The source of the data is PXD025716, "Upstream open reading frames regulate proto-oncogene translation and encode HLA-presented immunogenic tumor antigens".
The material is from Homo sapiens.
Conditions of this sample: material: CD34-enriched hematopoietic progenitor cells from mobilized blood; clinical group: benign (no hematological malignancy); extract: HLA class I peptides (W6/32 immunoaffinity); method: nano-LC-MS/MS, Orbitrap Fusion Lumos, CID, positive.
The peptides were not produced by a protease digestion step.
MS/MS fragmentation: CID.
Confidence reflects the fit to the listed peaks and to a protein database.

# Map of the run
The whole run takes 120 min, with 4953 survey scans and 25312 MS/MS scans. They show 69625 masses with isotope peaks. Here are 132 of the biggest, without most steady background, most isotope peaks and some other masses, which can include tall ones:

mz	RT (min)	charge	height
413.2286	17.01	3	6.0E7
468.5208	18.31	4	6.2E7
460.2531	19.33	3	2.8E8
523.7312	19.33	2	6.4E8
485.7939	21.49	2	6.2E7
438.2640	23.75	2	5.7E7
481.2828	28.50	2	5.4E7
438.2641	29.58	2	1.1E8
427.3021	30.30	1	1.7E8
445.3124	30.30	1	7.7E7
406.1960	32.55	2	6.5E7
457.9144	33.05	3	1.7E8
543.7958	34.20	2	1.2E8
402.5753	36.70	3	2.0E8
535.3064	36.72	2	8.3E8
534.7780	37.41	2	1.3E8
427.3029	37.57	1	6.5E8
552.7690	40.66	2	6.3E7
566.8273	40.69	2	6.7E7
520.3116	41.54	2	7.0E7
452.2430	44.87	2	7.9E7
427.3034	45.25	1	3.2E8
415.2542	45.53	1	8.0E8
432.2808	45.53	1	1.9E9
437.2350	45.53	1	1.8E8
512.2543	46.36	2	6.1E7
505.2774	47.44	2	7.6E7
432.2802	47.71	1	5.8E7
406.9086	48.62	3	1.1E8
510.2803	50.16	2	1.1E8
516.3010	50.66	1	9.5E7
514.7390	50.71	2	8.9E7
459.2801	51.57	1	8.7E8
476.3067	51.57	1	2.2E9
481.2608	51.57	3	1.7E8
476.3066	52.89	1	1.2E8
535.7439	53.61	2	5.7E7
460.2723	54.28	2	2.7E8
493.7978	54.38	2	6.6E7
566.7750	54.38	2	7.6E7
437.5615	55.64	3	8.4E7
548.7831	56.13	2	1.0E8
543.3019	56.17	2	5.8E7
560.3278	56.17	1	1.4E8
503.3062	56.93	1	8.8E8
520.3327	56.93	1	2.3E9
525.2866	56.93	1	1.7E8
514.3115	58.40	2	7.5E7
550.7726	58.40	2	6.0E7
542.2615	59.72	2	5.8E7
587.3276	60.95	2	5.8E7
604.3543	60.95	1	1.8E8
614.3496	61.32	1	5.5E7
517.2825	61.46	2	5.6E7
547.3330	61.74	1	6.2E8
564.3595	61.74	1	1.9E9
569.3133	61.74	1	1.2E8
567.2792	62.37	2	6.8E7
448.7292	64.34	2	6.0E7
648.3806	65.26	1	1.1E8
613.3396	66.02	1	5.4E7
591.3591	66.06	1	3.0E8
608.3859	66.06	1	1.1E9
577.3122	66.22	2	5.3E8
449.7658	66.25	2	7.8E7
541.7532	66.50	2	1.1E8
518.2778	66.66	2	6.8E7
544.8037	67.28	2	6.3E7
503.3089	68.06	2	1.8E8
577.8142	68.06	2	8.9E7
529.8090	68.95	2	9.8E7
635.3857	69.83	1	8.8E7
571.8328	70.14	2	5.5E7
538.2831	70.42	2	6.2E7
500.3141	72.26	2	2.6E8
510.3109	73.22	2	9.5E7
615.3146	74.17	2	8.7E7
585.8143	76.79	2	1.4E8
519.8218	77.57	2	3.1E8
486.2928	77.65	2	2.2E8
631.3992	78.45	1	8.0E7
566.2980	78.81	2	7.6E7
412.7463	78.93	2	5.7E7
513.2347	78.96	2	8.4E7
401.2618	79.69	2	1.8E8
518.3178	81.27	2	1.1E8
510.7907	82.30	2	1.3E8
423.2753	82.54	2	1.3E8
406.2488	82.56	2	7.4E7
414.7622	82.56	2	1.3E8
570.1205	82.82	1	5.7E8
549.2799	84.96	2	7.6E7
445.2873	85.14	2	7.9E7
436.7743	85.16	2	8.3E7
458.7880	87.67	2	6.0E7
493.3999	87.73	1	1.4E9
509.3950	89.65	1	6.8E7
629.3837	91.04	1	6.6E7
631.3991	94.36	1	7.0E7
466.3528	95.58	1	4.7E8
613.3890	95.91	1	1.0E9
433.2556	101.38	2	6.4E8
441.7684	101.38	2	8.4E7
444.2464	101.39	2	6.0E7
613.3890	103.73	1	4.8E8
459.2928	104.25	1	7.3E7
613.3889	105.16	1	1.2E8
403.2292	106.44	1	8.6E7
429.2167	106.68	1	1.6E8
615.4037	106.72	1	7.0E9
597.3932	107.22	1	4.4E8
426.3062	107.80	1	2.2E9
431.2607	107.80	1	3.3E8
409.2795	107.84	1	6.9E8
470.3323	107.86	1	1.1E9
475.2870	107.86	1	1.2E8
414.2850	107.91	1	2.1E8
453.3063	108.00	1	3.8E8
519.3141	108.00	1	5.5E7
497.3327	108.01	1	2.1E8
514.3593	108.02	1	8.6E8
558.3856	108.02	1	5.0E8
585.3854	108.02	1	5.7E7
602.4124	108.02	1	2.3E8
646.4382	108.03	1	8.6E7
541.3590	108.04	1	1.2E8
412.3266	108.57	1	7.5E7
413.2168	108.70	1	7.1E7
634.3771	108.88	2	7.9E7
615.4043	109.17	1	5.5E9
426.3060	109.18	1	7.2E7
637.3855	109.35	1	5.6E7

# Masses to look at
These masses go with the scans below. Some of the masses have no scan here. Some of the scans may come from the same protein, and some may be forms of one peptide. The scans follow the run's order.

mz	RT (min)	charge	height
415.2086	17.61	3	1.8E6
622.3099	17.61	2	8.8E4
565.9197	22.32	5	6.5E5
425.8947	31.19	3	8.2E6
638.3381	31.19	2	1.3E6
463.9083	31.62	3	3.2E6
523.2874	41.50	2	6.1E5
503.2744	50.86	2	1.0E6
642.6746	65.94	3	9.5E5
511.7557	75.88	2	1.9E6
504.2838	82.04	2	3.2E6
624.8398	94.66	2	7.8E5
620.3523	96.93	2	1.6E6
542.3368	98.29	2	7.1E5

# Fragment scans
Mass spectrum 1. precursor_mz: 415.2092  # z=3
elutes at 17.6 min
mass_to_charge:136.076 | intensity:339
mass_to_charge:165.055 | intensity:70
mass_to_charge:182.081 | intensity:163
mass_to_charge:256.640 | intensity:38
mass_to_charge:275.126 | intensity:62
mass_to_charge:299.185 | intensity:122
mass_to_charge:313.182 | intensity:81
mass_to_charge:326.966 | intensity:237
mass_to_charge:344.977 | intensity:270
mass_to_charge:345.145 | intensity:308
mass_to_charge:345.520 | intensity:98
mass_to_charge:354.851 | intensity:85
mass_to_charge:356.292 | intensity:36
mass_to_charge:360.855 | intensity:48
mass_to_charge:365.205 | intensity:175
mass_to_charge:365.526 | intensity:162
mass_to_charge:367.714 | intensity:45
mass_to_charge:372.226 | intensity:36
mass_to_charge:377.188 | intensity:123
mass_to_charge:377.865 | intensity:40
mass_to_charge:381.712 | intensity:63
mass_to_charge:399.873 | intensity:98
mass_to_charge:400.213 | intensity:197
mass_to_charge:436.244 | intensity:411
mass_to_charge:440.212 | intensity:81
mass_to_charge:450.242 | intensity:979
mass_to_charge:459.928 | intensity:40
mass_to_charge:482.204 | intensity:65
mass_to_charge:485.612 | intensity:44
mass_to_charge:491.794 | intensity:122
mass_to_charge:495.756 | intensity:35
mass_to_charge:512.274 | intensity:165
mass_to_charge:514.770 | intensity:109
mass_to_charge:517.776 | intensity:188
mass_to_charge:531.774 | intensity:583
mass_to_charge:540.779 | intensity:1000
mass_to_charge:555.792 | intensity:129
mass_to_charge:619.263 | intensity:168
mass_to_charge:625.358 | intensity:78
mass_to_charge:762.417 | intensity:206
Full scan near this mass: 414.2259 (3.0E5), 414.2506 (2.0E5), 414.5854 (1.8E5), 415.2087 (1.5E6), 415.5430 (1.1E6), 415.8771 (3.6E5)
Proposed peptides:
1) ARHFLHHYY - 0.99
Assigned peaks: 136.076 = immonium Y; 182.081 = y(1)+; 256.640 = b(4)++; 275.126 = HH internal; 313.182 = b(5)++; 345.145 = y(2)+; 365.205 = b(3)+; 381.712 = b(6)++; 440.212 = y(6)++; 450.242 = b(7)++; 482.204 = y(3)+; 512.274 = b(4)+; 531.774 = b(8)++; 619.263 = y(4)+; 625.358 = b(5)+; 762.417 = b(6)+

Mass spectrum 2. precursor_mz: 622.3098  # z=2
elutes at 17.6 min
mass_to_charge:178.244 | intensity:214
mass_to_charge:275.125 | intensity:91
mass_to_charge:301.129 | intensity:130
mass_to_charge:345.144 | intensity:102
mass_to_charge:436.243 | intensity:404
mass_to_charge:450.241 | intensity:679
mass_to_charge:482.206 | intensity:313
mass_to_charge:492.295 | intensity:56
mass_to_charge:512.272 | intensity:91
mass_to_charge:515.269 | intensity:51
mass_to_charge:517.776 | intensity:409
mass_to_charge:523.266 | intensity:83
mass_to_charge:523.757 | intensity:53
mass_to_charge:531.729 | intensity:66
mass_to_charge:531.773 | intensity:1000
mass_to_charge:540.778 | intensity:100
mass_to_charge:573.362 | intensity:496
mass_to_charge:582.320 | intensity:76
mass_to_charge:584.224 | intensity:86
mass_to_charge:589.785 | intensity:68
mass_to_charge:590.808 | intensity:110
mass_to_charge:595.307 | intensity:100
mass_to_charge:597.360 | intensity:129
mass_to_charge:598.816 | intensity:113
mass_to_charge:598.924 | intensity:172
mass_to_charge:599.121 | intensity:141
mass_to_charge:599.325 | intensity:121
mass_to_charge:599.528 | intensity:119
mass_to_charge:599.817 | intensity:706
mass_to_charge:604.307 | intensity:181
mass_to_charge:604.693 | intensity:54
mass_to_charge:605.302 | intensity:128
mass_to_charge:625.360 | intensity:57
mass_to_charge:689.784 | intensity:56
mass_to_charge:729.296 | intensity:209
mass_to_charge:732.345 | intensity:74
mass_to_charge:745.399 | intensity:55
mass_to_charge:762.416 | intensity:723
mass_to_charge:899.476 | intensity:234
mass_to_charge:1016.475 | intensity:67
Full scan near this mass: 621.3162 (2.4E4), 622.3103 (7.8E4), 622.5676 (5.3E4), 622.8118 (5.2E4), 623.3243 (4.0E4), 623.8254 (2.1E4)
Same neutral mass as scan 1, in a different charge state and at about the same time. Recurring here: that scan's b(4)+, b(5)+, b(6)+, b(7)++, b(8)++, y(2)+ and y(3)+.
Proposed peptides:
1) ARHFLHHYY - 0.99
Assigned peaks: 275.125 = HH internal; 301.129 = HY internal; 345.144 = y(2)+; 450.241 = b(7)++; 482.206 = y(3)+; 512.272 = b(4)+; 523.266 = b(8)-NH3++; 531.773 = b(8)++; 597.360 = a(5)+; 625.360 = b(5)+; 732.345 = y(5)+; 762.416 = b(6)+; 899.476 = b(7)+; 1016.475 = y(7)+

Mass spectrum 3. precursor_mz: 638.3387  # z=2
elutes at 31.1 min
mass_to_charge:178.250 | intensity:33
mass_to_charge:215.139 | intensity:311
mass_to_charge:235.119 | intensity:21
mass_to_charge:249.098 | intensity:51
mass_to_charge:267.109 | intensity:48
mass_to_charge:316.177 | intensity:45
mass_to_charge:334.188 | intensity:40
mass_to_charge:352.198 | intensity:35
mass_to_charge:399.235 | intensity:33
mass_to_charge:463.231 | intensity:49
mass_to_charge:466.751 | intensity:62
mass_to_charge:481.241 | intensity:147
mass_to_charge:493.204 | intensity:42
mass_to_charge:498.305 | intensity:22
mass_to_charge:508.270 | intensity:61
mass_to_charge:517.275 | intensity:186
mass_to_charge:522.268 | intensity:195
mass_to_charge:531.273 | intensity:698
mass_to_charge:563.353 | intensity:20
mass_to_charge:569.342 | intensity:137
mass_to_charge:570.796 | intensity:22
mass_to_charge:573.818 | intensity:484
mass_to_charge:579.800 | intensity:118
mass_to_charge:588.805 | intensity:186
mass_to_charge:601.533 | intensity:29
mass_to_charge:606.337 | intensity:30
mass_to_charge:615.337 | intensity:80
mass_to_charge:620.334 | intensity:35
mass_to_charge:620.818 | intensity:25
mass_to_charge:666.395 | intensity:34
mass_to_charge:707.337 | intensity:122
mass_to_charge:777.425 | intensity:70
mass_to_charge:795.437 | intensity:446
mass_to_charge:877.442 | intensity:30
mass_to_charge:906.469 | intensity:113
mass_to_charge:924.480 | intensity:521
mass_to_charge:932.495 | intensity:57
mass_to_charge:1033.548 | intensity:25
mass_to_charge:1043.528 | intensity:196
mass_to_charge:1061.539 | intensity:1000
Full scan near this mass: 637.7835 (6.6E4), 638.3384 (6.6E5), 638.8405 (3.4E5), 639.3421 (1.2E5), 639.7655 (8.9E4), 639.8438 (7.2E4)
Proposed peptides:
1) ELRVAPEEHPV - 0.99
Assigned peaks: 215.139 = y(2)+; 235.119 = HP internal; 249.098 = EH-H2O internal; 267.109 = EH internal; 334.188 = y(3)-H2O+; 352.198 = y(3)+; 399.235 = b(3)+; 463.231 = y(4)-H2O+; 481.241 = y(4)+; 493.204 = PEEH internal; 498.305 = b(4)+; 508.270 = y(9)-H2O++; 517.275 = y(9)++; 522.268 = b(9)-H2O++; 531.273 = b(9)++; 569.342 = b(5)+; 570.796 = b(10)-H2O++; 573.818 = y(10)++; 579.800 = b(10)++; 666.395 = b(6)+; 707.337 = y(6)+; 777.425 = b(7)-H2O+; 795.437 = b(7)+; 877.442 = y(8)+; 906.469 = b(8)-H2O+; 924.480 = b(8)+; 1033.548 = y(9)+; 1043.528 = b(9)-H2O+; 1061.539 = b(9)+

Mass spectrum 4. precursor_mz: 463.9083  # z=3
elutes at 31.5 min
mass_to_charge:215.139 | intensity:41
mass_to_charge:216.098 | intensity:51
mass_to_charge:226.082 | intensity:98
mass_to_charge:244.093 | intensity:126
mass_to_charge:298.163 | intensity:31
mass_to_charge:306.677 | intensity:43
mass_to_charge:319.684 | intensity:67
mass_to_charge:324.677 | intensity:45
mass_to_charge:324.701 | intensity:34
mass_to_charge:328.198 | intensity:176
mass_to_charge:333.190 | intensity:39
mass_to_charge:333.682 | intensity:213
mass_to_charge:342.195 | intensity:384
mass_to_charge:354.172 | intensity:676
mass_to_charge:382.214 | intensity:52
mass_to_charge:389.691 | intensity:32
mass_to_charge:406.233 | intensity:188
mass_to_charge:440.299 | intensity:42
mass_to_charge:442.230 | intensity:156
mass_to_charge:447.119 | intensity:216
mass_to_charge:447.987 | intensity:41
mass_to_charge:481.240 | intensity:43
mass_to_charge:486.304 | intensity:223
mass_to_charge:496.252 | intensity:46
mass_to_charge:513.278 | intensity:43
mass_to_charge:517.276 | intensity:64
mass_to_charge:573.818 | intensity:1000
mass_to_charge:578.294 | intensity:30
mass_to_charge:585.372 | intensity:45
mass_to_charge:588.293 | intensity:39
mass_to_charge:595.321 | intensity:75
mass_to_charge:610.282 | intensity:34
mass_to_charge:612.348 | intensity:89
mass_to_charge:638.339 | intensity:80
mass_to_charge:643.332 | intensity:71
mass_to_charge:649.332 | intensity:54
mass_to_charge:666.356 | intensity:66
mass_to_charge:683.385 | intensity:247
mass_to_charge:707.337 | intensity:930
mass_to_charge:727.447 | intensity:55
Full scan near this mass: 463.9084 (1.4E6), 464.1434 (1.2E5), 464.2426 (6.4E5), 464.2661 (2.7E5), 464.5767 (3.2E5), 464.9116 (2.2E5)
Compared with scan 3, this peptide measures about 114.04 Da heavier. Recurring here: that scan's y(2)+, y(4)+, y(6)+, y(9)++ and y(10)++. Shifted by that mass, divided by the ion's charge: scan 3's b(3)+ to 513.278 (b(4)+ here), b(4)+ to 612.348 (b(5)+ here), b(5)+ to 683.385 (b(6)+ here), b(9)++ to 588.293 (b(10)++ here).
Proposed peptides:
1) NELRVAPEEHPV - 0.99
Assigned peaks: 215.139 = y(2)+; 216.098 = a(2)+; 226.082 = b(2)-H2O+; 244.093 = b(2)+; 298.163 = b(5)-NH3++; 306.677 = b(5)++; 333.190 = b(6)-H2O++; 333.682 = b(6)-NH3++; 342.195 = b(6)++; 354.172 = y(6)++; 389.691 = y(7)++; 440.299 = LRVA internal; 481.240 = y(4)+; 496.252 = b(4)-NH3+; 513.278 = b(4)+; 517.276 = y(9)++; 573.818 = y(10)++; 588.293 = b(10)++; 595.321 = b(5)-NH3+; 610.282 = y(5)+; 612.348 = b(5)+; 638.339 = y(11)++; 666.356 = b(6)-NH3+; 683.385 = b(6)+; 707.337 = y(6)+

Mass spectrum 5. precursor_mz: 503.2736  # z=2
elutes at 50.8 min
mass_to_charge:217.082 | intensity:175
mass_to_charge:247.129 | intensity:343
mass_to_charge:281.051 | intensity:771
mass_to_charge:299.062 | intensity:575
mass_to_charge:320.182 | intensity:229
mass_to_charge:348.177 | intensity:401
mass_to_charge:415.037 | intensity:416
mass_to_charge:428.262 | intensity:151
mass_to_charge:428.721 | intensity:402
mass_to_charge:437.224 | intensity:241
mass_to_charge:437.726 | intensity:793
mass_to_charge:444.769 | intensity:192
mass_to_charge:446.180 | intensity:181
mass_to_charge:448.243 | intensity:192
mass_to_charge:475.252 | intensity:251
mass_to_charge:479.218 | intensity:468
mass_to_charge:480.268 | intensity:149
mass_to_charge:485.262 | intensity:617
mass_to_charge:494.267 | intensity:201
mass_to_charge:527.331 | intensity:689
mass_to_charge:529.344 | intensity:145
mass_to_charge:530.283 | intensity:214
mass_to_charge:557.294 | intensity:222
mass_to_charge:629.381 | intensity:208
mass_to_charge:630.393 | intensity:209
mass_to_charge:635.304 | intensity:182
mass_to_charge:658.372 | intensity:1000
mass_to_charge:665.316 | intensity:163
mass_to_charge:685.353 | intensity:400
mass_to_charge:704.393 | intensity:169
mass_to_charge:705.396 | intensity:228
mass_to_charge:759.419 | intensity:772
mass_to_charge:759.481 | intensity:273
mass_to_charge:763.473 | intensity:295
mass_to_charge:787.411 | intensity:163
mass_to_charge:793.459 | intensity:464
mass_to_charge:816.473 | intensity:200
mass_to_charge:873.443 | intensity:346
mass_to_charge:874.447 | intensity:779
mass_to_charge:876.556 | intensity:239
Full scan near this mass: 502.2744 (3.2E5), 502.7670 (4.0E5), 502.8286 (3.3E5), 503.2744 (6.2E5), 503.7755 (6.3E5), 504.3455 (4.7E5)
Proposed peptides:
1) GRLTVMTDL - 0.99
Assigned peaks: 217.082 = TD internal; 247.129 = y(2)+; 348.177 = y(3)+; 428.262 = b(4)+; 428.721 = b(8)-H2O++; 437.726 = b(8)++; 479.218 = y(4)+; 494.267 = precursor-H2O++; 527.331 = b(5)+; 658.372 = b(6)+; 759.419 = b(7)+; 874.447 = b(8)+

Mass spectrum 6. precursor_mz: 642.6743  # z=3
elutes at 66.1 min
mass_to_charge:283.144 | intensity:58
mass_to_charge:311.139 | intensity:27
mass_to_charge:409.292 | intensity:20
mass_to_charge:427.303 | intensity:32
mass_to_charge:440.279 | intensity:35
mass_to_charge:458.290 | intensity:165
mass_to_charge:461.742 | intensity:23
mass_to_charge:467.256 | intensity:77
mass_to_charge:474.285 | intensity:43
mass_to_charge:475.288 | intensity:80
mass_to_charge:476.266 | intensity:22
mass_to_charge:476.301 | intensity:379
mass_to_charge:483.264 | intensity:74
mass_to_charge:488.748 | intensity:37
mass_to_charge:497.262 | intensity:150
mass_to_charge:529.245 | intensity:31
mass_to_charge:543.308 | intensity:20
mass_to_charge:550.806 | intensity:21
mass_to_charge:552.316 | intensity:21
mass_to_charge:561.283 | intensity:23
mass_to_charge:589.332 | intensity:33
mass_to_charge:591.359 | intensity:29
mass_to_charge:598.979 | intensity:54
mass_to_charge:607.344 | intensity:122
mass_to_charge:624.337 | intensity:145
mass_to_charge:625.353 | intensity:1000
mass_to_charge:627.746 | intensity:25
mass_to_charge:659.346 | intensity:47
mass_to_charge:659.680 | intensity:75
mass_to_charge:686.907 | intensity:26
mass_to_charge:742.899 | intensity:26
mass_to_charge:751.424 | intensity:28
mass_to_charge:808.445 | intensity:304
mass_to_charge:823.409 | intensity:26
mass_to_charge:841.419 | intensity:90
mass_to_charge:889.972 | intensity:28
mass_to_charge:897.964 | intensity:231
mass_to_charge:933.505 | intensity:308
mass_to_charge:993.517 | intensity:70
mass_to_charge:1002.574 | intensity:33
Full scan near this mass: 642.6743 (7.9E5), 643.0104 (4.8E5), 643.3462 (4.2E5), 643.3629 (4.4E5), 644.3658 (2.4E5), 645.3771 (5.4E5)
Proposed peptides:
1) FYNELRVAPDEHPILL - 0.50
2) FYNELRVAPEEHPVLL - 0.40
More than one peptide fits the precursor and some of the fragments.
Assigned peaks, assuming the first: 283.144 = a(2)+; 311.139 = b(2)+; 461.742 = b(7)++; 467.256 = y(8)++; 488.748 = b(8)-NH3++; 497.262 = b(8)++; 543.308 = y(10)-H2O++; 686.907 = y(12)++; 751.424 = y(13)++; 808.445 = y(14)++; 823.409 = b(6)+; 841.419 = b(14)++; 889.972 = y(15)++; 897.964 = b(15)++; 933.505 = y(8)+; 993.517 = b(8)+

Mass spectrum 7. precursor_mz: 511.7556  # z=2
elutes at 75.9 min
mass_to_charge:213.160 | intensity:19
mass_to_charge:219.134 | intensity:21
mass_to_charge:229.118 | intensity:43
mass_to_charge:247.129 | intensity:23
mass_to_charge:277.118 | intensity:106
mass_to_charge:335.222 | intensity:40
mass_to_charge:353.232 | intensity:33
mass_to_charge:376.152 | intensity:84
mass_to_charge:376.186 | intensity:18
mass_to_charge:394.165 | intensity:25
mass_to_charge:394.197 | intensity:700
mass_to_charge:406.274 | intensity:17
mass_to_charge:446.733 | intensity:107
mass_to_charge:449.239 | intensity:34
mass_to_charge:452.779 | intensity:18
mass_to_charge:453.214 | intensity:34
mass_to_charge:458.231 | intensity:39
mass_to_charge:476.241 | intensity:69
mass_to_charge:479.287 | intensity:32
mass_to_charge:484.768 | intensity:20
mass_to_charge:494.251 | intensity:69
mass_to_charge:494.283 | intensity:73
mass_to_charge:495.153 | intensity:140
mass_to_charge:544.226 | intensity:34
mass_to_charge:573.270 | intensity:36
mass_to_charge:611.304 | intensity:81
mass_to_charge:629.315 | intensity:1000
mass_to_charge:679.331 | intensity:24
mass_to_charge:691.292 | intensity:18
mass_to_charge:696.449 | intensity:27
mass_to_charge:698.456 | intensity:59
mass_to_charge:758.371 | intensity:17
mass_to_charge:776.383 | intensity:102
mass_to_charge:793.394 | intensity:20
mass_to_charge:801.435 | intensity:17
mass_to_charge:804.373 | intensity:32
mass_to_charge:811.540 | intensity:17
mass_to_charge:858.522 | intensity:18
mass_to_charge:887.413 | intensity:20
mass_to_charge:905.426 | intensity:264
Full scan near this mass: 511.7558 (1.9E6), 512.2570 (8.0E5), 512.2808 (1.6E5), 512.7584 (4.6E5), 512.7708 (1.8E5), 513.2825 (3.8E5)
Proposed peptides:
1) TIEDGIFEV - 0.99
Assigned peaks: 229.118 = y(2)-H2O+; 247.129 = y(2)+; 277.118 = FE internal; 376.186 = y(3)-H2O+; 394.197 = y(3)+; 611.304 = b(6)-H2O+; 629.315 = b(6)+; 679.331 = y(6)+; 758.371 = b(7)-H2O+; 776.383 = b(7)+; 887.413 = b(8)-H2O+; 905.426 = b(8)+

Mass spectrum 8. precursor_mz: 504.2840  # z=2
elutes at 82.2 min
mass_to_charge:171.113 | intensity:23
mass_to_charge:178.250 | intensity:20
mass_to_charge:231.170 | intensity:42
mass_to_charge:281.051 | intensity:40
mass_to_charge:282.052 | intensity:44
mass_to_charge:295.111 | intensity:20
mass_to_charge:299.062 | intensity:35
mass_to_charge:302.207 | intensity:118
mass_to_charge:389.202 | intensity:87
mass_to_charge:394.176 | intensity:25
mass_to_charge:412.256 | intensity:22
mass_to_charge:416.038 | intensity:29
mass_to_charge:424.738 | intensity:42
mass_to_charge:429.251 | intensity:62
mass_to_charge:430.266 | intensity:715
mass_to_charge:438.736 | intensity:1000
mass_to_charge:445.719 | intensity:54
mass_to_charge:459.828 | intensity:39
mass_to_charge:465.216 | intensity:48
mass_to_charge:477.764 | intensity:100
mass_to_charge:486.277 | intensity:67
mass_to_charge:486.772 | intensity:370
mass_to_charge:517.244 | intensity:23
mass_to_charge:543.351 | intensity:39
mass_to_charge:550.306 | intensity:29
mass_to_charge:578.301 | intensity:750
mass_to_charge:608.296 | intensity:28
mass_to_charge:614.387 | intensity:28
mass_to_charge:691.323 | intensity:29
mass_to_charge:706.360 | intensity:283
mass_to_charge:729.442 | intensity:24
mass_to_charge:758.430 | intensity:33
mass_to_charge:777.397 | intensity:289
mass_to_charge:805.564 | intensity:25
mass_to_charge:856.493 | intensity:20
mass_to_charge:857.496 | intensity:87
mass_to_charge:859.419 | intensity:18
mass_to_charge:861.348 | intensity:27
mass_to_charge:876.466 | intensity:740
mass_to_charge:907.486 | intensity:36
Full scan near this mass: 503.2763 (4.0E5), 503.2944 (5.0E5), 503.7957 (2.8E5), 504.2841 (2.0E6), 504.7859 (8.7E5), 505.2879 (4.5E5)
Proposed peptides:
1) MYVAIQAVL - 0.99
Assigned peaks: 171.113 = VA internal; 231.170 = y(2)+; 295.111 = b(2)+; 302.207 = y(3)+; 394.176 = b(3)+; 412.256 = y(4)-H2O+; 430.266 = y(4)+; 465.216 = b(4)+; 543.351 = y(5)+; 550.306 = a(5)+; 578.301 = b(5)+; 614.387 = y(6)+; 706.360 = b(6)+; 777.397 = b(7)+; 876.466 = b(8)+

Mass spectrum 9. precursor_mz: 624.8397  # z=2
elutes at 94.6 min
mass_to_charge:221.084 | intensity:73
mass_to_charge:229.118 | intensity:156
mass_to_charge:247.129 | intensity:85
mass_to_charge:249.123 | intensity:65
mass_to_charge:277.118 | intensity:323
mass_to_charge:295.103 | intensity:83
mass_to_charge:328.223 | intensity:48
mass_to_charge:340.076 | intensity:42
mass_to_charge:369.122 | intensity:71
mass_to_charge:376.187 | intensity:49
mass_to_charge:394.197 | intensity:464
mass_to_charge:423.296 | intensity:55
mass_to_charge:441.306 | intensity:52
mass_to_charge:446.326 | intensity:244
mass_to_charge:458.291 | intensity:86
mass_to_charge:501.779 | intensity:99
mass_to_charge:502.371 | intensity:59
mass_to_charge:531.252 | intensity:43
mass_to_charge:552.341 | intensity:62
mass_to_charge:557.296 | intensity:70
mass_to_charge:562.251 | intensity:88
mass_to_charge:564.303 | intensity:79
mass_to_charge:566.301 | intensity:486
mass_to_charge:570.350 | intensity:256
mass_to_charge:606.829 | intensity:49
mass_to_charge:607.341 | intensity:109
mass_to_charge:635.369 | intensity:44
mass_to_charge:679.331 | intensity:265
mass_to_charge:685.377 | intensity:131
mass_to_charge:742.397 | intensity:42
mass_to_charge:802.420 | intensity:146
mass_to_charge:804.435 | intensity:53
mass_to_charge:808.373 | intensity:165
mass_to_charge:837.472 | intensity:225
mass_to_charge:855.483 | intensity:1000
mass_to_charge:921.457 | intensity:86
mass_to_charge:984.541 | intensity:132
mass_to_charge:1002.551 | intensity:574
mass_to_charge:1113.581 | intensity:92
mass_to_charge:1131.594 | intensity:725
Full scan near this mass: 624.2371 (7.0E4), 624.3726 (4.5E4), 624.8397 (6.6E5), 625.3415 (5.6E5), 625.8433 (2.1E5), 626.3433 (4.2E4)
Relative to scan 7, the neutral mass is about 226.17 Da heavier. Shared peaks include scan 7's y(2)+, y(3)+ and y(6)+. Shifted by that mass: that scan's b(6)+ to 855.483 (b(8)+ here), b(7)+ to 1002.551 (b(9)+ here), b(8)+ to 1131.594 (b(10)+ here).
Proposed peptides:
1) ILTIEDGIFEV - 0.99
Assigned peaks: 229.118 = y(2)-H2O+; 247.129 = y(2)+; 249.123 = FE-CO internal; 277.118 = FE internal; 328.223 = b(3)+; 376.187 = y(3)-H2O+; 394.197 = y(3)+; 423.296 = b(4)-H2O+; 441.306 = b(4)+; 552.341 = b(5)-H2O+; 564.303 = y(5)+; 570.350 = b(5)+; 679.331 = y(6)+; 685.377 = b(6)+; 742.397 = b(7)+; 808.373 = y(7)+; 837.472 = b(8)-H2O+; 855.483 = b(8)+; 921.457 = y(8)+; 984.541 = b(9)-H2O+; 1002.551 = b(9)+; 1113.581 = b(10)-H2O+; 1131.594 = b(10)+

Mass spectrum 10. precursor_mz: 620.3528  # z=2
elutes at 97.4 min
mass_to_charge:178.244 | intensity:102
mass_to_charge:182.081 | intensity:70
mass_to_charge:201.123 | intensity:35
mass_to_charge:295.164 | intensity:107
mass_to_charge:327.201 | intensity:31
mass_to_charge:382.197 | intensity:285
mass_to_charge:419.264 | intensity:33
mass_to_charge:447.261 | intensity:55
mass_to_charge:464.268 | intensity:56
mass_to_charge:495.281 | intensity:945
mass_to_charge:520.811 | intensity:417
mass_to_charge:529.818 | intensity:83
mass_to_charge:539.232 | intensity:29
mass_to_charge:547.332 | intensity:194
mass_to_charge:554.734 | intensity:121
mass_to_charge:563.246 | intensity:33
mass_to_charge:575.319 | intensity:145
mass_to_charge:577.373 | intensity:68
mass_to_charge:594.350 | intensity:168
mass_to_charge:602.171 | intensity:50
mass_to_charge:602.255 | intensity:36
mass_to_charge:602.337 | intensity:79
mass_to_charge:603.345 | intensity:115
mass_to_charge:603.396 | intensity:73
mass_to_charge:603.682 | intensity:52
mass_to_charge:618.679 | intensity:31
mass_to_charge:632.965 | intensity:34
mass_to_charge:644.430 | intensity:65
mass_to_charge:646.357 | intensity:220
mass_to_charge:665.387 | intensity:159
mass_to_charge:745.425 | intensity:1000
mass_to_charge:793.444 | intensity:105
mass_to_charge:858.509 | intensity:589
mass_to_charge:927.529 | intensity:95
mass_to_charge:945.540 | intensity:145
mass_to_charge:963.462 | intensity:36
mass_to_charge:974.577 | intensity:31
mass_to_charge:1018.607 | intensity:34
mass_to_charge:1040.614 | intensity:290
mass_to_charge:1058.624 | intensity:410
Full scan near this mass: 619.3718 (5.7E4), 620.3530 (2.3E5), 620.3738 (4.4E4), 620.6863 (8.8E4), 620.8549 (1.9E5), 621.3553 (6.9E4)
Proposed peptides:
1) YVAIQAVLSLY - 0.99
Assigned peaks: 182.081 = y(1)+; 201.123 = LS internal; 295.164 = y(2)+; 382.197 = y(3)+; 419.264 = a(4)+; 447.261 = b(4)+; 495.281 = y(4)+; 575.319 = b(5)+; 594.350 = y(5)+; 646.357 = b(6)+; 665.387 = y(6)+; 745.425 = b(7)+; 793.444 = y(7)+; 858.509 = b(8)+; 927.529 = b(9)-H2O+; 945.540 = b(9)+; 1040.614 = b(10)-H2O+; 1058.624 = b(10)+

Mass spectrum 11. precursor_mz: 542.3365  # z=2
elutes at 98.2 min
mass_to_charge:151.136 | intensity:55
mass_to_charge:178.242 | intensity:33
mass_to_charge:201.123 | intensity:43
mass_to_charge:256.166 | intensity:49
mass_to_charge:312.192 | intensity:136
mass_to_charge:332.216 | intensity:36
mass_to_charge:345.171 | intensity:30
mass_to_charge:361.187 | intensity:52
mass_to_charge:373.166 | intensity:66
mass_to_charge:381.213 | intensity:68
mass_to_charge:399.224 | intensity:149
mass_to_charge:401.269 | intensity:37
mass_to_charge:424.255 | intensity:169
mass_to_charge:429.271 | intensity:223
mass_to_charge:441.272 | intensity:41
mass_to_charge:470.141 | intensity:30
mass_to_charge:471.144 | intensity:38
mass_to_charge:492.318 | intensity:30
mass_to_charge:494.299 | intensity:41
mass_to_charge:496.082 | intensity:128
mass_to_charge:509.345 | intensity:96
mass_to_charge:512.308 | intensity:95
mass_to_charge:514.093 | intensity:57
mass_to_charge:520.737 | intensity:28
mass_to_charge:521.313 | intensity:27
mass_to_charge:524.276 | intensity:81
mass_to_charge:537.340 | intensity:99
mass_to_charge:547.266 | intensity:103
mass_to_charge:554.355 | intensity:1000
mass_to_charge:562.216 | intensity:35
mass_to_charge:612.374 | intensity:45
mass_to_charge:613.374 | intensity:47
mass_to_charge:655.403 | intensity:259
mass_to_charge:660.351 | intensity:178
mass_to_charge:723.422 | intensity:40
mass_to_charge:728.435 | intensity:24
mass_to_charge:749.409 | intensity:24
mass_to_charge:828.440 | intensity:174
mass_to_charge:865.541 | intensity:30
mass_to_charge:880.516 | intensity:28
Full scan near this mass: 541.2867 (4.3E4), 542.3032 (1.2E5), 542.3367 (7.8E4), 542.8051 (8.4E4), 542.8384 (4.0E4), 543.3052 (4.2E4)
Proposed peptides:
1) LLLDVTPLSL - 0.90
Assigned peaks: 201.123 = y(2)-H2O+; 312.192 = TPL internal; 332.216 = y(3)+; 399.224 = TPLS internal; 429.271 = y(4)+; 441.272 = LLDV internal; 512.308 = y(5)-H2O+; 554.355 = b(5)+; 655.403 = b(6)+; 865.541 = b(8)+
Apparently also in the isolation window: ALAPALWWGV (2+), giving 256.166 = b(3)+; 361.187 = y(3)+; 424.255 = b(5)+; 537.340 = b(6)+; 547.266 = y(4)+; 660.351 = y(5)+; 723.422 = b(7)+; 828.440 = y(7)+

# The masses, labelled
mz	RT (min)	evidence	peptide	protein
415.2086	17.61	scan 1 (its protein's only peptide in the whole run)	ARHFLHHYY	C22orf39 (rests on one peptide)
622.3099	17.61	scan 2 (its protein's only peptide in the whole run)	ARHFLHHYY	C22orf39 (rests on one peptide)
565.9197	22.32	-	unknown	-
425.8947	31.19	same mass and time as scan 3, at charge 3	ELRVAPEEHPV	ACTB (or a close relative)
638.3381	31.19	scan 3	ELRVAPEEHPV	ACTB (or a close relative)
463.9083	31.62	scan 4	NELRVAPEEHPV	ACTB (or a close relative)
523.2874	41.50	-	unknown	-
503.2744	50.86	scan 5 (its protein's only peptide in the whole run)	GRLTVMTDL	LMAN2 (rests on one peptide)
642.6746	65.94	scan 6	FYNELRVAPDEHPILL (only a guess)	-
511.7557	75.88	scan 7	TIEDGIFEV	HSPA8 (or a close relative)
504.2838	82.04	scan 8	MYVAIQAVL	ACTB (or a close relative)
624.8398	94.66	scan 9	ILTIEDGIFEV	HSPA8 (or a close relative)
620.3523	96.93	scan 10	YVAIQAVLSLY	ACTB (or a close relative)
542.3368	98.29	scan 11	LLLDVTPLSL	HSPA8 (or a close relative)

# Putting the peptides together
- Scans 3, 4, 8 and 10: 4 peptides of Actin, cytoplasmic 1 (ACTB, P60709). These scans cover residues 92-103 and 132-143 of its 375 residues. Each could also come from a close relative.
- Scans 7, 9 and 11: 3 peptides of Heat shock cognate 71 kDa protein (HSPA8, P11142). These scans cover residues 209-219 and 392-401 of its 646 residues. Each could also come from a close relative.